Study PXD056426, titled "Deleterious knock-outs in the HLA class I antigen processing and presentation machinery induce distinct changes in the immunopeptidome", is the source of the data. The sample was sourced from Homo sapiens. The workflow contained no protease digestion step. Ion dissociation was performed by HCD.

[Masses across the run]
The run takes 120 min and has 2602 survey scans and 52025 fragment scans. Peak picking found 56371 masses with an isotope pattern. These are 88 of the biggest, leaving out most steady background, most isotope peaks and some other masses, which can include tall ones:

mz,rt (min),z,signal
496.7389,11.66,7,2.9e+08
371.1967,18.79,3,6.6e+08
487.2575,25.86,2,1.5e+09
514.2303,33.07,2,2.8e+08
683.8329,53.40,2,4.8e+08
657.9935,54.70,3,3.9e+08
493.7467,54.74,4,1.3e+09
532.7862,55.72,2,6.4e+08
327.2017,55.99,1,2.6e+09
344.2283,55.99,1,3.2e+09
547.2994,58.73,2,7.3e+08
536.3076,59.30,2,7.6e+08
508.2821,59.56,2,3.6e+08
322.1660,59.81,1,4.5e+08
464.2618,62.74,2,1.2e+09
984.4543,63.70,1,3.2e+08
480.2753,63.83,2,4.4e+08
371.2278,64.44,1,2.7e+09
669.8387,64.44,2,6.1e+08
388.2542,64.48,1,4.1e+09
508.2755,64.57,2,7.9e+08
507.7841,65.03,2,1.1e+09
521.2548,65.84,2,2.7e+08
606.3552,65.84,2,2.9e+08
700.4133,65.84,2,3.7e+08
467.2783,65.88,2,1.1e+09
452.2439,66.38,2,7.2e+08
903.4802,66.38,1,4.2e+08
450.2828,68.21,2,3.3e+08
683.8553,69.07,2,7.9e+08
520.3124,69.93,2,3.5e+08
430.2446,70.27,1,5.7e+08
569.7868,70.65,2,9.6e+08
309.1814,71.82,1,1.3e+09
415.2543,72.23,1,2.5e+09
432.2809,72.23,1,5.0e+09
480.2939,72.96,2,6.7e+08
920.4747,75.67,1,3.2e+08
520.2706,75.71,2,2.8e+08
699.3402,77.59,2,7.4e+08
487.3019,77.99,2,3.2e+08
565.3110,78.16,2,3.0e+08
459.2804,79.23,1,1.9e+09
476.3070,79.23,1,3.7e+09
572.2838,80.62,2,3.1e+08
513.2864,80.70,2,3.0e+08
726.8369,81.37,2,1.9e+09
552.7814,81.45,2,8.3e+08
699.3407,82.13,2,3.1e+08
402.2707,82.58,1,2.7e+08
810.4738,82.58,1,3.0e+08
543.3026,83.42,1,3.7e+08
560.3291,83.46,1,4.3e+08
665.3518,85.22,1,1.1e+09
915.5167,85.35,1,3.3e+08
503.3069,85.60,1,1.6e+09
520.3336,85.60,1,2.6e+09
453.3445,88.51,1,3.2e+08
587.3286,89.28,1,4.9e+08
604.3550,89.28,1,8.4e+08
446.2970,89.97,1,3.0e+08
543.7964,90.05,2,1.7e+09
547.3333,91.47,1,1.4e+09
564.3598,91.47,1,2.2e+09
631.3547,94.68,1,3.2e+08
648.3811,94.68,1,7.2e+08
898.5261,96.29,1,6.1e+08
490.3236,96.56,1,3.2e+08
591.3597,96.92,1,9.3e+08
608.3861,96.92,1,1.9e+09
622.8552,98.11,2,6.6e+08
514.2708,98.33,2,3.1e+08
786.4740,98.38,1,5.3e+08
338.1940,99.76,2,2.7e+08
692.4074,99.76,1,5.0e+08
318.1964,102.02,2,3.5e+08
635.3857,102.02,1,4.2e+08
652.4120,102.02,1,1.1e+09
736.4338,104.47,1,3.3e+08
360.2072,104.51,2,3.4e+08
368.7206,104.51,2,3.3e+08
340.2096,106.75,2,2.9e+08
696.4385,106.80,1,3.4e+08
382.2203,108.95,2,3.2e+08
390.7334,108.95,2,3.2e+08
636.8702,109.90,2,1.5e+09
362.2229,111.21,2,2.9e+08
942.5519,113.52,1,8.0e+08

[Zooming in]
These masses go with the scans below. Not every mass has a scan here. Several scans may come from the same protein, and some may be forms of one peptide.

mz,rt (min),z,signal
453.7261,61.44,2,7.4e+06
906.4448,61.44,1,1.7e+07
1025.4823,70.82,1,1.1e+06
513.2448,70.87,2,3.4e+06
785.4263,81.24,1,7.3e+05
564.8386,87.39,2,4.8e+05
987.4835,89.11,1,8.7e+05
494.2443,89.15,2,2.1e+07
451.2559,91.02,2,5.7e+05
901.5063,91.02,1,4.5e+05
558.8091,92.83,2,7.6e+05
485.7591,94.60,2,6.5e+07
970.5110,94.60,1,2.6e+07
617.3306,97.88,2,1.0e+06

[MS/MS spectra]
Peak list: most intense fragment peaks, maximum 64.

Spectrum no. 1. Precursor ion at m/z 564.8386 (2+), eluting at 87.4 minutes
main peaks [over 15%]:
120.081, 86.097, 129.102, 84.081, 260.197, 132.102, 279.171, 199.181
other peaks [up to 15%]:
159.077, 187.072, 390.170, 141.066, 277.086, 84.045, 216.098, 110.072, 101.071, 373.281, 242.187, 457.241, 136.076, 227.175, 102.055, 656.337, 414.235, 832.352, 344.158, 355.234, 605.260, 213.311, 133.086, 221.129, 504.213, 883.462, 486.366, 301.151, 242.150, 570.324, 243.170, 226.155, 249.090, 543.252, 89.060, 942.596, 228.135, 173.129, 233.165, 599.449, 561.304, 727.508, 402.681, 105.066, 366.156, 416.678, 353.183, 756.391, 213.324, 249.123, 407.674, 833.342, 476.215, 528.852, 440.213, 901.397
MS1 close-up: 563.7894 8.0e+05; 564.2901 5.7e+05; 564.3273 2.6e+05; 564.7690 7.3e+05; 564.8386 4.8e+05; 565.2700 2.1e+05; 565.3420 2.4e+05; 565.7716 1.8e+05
Annotated peaks: y1 (132.102) | y2 (260.197) | y3 (373.281) | y4 (486.366) | y5 (599.449) | y6 (727.508) | y8 (942.596) | b2 (187.072) | b7 (756.391) | y2-H2O (242.187) | y2-NH3 (243.170) | a2 (159.077) | int SQQ (344.158) | int QLI (355.234) | int SQQL (457.241) | E-H2O immonium (84.045) | K-NH3 immonium (84.081) | L/I immonium (86.097) | Q immonium (101.071) | E immonium (102.055)
Best hit: GESQQLIIKL [0.99]

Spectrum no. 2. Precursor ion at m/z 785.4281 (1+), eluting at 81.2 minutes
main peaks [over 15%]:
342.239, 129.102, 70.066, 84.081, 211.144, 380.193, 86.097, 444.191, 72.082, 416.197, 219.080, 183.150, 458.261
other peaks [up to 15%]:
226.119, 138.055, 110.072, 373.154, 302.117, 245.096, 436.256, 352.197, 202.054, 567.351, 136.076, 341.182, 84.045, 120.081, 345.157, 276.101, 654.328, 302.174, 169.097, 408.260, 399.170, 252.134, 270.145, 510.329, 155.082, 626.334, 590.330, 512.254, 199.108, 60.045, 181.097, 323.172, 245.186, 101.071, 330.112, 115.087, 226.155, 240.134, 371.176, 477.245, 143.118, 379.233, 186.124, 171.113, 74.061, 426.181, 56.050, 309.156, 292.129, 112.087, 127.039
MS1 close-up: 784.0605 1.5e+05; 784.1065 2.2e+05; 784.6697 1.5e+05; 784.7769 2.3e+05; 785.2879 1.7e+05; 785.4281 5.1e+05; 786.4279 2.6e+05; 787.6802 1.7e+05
Annotated peaks: y2 (245.186) | y3 (342.239) | y5 (510.329) | y6 (567.351) | b2 (219.080) | b3 (276.101) | b4 (373.154) | b5 (444.191) | b7 (654.328) | b2-CH4SO (155.082) | b4-CH4SO (309.156) | b5-CH4SO (380.193) | b5-H2O (426.181) | b6-CH4SO (477.245) | b7-CH4SO (590.330) | a4 (345.157) | a5 (416.197) | a7 (626.334) | int GPA (226.119) | int M(+15.99)GP (302.117) | int GPAP (323.172) | int PAPL (379.233) | P immonium (70.066) | L/I immonium (86.097)
Best hit: AM(+15.99)GPAPLI [0.99]

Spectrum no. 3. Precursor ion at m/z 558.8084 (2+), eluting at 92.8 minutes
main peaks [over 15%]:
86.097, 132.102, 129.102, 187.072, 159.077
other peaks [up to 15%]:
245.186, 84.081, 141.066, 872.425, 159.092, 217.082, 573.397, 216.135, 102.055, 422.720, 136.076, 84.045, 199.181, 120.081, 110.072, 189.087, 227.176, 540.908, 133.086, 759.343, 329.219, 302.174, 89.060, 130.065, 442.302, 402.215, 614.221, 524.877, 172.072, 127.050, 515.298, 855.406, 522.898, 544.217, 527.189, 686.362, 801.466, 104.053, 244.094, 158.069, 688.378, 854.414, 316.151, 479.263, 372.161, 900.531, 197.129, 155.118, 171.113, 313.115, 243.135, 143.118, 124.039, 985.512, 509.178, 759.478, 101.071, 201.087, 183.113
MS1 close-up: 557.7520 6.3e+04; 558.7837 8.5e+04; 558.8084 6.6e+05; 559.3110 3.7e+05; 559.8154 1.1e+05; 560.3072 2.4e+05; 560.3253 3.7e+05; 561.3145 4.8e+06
Annotated peaks: y1 (132.102) | y2 (245.186) | y5 (573.397) | y6 (759.478) | b2 (187.072) | b3 (244.094) | b5 (544.217) | b7 (759.343) | b8 (872.425) | b9 (985.512) | y2-H2O (227.176) | b5-NH3 (527.189) | b6-NH3 (614.221) | b8-H2O (854.414) | b8-NH3 (855.406) | a2 (159.077) | int GN (172.072) | int SK (216.135) | int SKI (329.219) | int WSK (402.215) | int SKIL (442.302) | int WSKI (515.298) | E-H2O immonium (84.045) | K-NH3 immonium (84.081) | L/I immonium (86.097) | E immonium (102.055) | W immonium (159.092)
Best hit: GEGNWSKILL [0.99]

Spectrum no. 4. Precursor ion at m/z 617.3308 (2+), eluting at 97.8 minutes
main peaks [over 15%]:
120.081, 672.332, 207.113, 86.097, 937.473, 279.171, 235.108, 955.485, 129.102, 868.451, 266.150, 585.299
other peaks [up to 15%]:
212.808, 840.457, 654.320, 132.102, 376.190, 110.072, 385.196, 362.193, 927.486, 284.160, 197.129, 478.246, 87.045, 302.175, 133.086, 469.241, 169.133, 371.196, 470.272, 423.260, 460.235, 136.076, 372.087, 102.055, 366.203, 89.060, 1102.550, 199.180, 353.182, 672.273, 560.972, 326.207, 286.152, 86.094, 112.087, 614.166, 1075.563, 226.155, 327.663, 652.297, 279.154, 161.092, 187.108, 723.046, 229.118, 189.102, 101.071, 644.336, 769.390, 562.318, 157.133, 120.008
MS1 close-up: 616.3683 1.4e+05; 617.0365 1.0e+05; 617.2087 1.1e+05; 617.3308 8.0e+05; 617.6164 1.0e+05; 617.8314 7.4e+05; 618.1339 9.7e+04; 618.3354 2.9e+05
Annotated peaks: y1 (132.102) | y2 (279.171) | y3 (366.203) | y5 (562.318) | b2 (286.152) | b4 (470.272) | b5 (585.299) | b6 (672.332) | b7 (769.390) | b7^2 (385.196) | b8 (868.451) | b9 (955.485) | b9^2 (478.246) | b10 (1102.550) | b6-H2O (654.320) | b6-H2O^2 (327.663) | b7-H2O^2 (376.190) | b9-H2O (937.473) | b9-H2O^2 (469.241) | a6 (644.336) | a8 (840.457) | a9 (927.486) | int PV-CO (169.133) | int VS (187.108) | int PV (197.129) | int SF-CO (207.113) | int ID (229.118) | int SF (235.108) | int SPV-H2O (266.150) | int SPV (284.160) | L/I immonium (86.097) | E immonium (102.055) | R-NH3 immonium (112.087) | F immonium (120.081)
Best hit: REAIDSPVSFL [0.99]

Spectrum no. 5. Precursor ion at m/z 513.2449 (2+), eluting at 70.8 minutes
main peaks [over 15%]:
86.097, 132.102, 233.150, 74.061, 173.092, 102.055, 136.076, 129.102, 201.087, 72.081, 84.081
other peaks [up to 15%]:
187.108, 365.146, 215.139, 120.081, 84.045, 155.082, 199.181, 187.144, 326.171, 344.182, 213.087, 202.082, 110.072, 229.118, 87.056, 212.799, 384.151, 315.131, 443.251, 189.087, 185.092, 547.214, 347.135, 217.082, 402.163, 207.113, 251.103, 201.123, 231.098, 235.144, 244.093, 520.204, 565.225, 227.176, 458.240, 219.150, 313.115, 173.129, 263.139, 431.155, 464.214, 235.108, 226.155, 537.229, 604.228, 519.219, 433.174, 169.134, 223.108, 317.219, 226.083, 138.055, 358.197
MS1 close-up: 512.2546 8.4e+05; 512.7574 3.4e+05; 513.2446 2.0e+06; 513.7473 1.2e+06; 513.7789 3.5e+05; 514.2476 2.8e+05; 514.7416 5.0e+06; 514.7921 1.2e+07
Annotated peaks: y1 (132.102) | y2 (233.150) | b2 (201.087) | b3 (315.131) | b4 (402.163) | b5 (565.225) | y2-H2O (215.139) | y3-H2O (344.182) | y4-H2O (443.251) | b4-H2O (384.151) | b5-H2O (547.214) | a2 (173.092) | a5 (537.229) | int VE-CO (201.123) | int NS (202.082) | int ET-H2O (213.087) | int SY-CO (223.108) | int EN-H2O (226.083) | int VE (229.118) | int ET (231.098) | int YV-CO (235.144) | int EN (244.093) | int SY (251.103) | int YV (263.139) | int NSY-H2O (347.135) | int NSY (365.146) | int NSYV (464.214) | V immonium (72.081) | T immonium (74.061) | E-H2O immonium (84.045) | L/I immonium (86.097) | N immonium (87.056) | E immonium (102.055) | Y immonium (136.076)
Best hit: AENSYVETL [0.99]

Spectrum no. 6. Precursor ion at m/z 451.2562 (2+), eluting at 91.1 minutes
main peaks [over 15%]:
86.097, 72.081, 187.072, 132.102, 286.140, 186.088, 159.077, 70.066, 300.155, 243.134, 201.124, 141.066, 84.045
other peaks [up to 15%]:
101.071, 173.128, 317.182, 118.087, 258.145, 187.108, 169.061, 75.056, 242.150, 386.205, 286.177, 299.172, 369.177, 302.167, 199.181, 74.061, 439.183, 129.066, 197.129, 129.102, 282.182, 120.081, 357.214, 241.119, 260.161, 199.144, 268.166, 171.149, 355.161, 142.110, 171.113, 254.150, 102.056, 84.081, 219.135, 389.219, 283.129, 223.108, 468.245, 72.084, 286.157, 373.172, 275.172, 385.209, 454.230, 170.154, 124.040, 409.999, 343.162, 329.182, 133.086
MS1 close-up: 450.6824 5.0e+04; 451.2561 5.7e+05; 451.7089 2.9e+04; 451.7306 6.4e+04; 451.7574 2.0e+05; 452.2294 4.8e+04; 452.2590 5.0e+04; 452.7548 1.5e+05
Annotated peaks: y1 (132.102) | y2 (260.161) | y3 (317.182) | b2 (187.072) | b3 (286.140) | b4 (385.209) | y2-H2O (242.150) | y2-NH3 (243.134) | y3-H2O (299.172) | y3-NH3 (300.155) | b2-H2O (169.061) | b5-H2O (454.230) | a2 (159.077) | a3 (258.145) | a4 (357.214) | int IG (171.113) | int VV-CO (171.149) | int SI-CO (173.128) | int GQ (186.088) | int VS (187.108) | int VV (199.144) | int SI (201.124) | int VVS-H2O (268.166) | int VVS (286.177) | int SIGQ (386.205) | V immonium (72.081) | E-H2O immonium (84.045) | L/I immonium (86.097) | Q immonium (101.071) | E immonium (102.056)
Best hit: GEVVSIGQL [0.99]

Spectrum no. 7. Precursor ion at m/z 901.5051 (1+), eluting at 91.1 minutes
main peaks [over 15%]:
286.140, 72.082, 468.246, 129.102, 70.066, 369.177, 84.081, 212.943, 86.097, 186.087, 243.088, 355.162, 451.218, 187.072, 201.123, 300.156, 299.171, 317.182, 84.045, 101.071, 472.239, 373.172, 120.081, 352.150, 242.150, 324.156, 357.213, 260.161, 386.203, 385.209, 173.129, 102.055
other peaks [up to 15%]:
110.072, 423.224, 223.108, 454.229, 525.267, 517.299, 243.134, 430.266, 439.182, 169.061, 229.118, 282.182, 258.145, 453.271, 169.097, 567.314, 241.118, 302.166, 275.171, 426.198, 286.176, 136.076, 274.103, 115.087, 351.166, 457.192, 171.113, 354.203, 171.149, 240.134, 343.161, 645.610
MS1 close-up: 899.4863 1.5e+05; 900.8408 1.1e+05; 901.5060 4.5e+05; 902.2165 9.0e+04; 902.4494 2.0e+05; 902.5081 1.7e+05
Same neutral mass as scan 6, in a different charge state and at about the same time. Shared peaks include that scan's b2, b3, b4, y2 and y3.
Annotated peaks: y2 (260.161) | y3 (317.182) | y4 (430.266) | y5 (517.299) | b2 (187.072) | b3 (286.140) | b4 (385.209) | b5 (472.239) | y2-H2O (242.150) | y3-H2O (299.171) | b5-H2O (454.229) | b6-H2O (567.314) | a3 (258.145) | a4 (357.213) | int VVS (286.176) | int SIGQ (386.203) | V immonium (72.082) | E-H2O immonium (84.045) | L/I immonium (86.097) | Q immonium (101.071) | E immonium (102.055)
Best hit: GEVVSIGQL [0.99]

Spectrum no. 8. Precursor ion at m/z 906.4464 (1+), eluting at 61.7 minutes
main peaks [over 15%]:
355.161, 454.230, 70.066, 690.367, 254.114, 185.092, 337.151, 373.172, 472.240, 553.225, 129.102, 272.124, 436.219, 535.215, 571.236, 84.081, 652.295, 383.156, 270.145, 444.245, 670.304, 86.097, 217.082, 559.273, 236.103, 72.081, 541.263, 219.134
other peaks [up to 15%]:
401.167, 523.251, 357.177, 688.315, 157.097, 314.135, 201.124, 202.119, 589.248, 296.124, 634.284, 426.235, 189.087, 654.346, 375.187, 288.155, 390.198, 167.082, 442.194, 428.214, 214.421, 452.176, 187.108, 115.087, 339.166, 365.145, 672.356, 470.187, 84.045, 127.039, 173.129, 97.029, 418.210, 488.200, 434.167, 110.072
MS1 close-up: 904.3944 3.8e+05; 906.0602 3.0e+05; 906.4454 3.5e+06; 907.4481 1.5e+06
Annotated peaks: y2 (219.134) | y7 (690.367) | b2 (217.082) | b3 (314.135) | b4 (401.167) | b5 (488.200) | b6 (589.248) | b7 (688.315) | y2-H2O (201.124) | y7-H2O (672.356) | b4-H2O (383.156) | b5-H2O (470.187) | b6-H2O (571.236) | b7-H2O (670.304) | a2 (189.087) | a4 (373.172) | int PSS-H2O (254.114) | int STV-H2O (270.145) | int PSS (272.124) | int STV (288.155) | int SSTV (375.187) | int PSSTV (472.240) | int PSSTVS (559.273) | P immonium (70.066) | V immonium (72.081) | E-H2O immonium (84.045) | L/I immonium (86.097)
Best hit: SEPSSTVSL [0.99]

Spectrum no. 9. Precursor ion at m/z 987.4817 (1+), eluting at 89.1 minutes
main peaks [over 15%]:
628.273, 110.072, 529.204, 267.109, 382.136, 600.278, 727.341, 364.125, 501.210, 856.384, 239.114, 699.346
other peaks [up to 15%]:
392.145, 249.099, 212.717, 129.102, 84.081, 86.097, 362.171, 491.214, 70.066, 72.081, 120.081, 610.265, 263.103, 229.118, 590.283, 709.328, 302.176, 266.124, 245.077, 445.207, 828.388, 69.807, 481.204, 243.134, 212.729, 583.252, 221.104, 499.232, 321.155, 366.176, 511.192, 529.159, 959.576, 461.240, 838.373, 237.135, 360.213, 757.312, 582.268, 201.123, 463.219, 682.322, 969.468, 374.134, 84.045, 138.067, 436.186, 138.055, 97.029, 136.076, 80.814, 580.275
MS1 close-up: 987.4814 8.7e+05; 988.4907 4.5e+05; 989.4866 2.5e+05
Annotated peaks: y3 (360.213) | b2 (267.109) | b3 (382.136) | b4 (529.204) | b5 (628.273) | b6 (727.341) | b7 (856.384) | y2-H2O (243.134) | b4-H2O (511.192) | b5-H2O (610.265) | b6-H2O (709.328) | b7-H2O (838.373) | a2 (239.114) | a4 (501.210) | a5 (600.278) | a6 (699.346) | a7 (828.388) | parent-H2O (969.468) | int VE-CO (201.123) | int VE (229.118) | int ED (245.077) | int DF (263.103) | int DFV (362.171) | int EDF-H2O (374.134) | int EDF (392.145) | int DFVV (461.240) | int EDFV (491.214) | V immonium (72.081) | E-H2O immonium (84.045) | L/I immonium (86.097) | H immonium (110.072) | F immonium (120.081)
Best hit: HEDFVVEL [0.99]

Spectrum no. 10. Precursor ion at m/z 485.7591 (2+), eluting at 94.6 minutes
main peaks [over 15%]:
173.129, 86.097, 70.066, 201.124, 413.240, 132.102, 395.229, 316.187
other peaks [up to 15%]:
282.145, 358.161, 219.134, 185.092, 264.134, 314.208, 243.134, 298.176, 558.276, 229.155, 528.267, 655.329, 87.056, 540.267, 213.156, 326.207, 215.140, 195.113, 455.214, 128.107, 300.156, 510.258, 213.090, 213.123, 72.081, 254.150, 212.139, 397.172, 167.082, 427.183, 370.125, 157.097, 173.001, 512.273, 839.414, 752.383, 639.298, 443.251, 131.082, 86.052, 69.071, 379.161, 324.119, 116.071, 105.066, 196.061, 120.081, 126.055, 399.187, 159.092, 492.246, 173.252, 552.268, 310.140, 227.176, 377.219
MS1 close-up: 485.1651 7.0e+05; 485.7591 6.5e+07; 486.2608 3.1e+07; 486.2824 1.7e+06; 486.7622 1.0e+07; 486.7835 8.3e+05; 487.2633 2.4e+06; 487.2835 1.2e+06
Annotated peaks: y1 (132.102) | y2 (219.134) | y3 (316.187) | y4 (413.240) | y5 (528.267) | b2 (201.124) | b3 (314.208) | b4 (443.251) | b5 (558.276) | b6 (655.329) | b7 (752.383) | b8 (839.414) | y3-H2O (298.176) | y4-H2O (395.229) | y5-H2O (510.258) | y6-H2O (639.298) | b5-H2O (540.267) | a2 (173.129) | int PS-CO (157.097) | int PS-H2O (167.082) | int PS (185.092) | int PP (195.113) | int LE-CO (215.140) | int IL (227.176) | int LE (243.134) | int PPS-H2O (264.134) | int PPS (282.145) | int DPP (310.140) | int LED (358.161) | int DPPS (397.172) | int LEDP (455.214) | P immonium (70.066) | L/I immonium (86.097)
Best hit: SILEDPPSI [0.99]

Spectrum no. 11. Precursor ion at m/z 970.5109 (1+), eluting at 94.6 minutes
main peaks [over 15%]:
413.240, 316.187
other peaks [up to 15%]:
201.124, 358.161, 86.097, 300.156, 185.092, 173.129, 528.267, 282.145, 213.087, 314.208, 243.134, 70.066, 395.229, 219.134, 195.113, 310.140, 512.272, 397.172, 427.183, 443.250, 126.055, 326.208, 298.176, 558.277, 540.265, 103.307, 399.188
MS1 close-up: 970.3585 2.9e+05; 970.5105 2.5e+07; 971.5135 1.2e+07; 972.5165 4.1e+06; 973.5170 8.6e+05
The same neutral mass as scan 10, in a different charge state and at about the same time. Shared peaks include scan 10's b2, b3, b4, b5, y2, y3, y4 and y5.
Annotated peaks: y2 (219.134) | y3 (316.187) | y4 (413.240) | y5 (528.267) | b2 (201.124) | b3 (314.208) | b4 (443.250) | b5 (558.277) | y3-H2O (298.176) | y4-H2O (395.229) | b5-H2O (540.265) | a2 (173.129) | int PS (185.092) | int PP (195.113) | int DP (213.087) | int LE (243.134) | int PPS (282.145) | int DPP (310.140) | int LED (358.161) | int DPPS (397.172) | P immonium (70.066) | L/I immonium (86.097)
Best hit: SILEDPPSI [0.99]

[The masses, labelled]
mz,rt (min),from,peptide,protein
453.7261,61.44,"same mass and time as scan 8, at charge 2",SEPSSTVSL,TTF2
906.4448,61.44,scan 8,SEPSSTVSL,TTF2
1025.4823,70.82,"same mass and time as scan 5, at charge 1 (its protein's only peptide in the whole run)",AENSYVETL,RRP9 (rests on one peptide)
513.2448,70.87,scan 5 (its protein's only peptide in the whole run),AENSYVETL,RRP9 (rests on one peptide)
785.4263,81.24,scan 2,AM(+15.99)GPAPLI,SATB1
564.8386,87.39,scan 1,GESQQLIIKL,TRAPPC9
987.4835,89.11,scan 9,HEDFVVEL,TTF2
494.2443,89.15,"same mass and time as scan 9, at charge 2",HEDFVVEL,TTF2
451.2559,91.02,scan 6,GEVVSIGQL,SRCAP
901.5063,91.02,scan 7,GEVVSIGQL,SRCAP
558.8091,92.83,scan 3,GEGNWSKILL,TERF1
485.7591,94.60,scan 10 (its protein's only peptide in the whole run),SILEDPPSI,INTS13 (rests on one peptide)
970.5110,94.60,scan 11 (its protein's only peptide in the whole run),SILEDPPSI,INTS13 (rests on one peptide)
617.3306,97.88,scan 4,REAIDSPVSFL,UPF1

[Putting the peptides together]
- Scans 8 and 9: 2 peptides of Transcription termination factor 2 (TTF2, Q9UNY4). These scans cover residues 53-60 and 966-974 of its 1162 residues.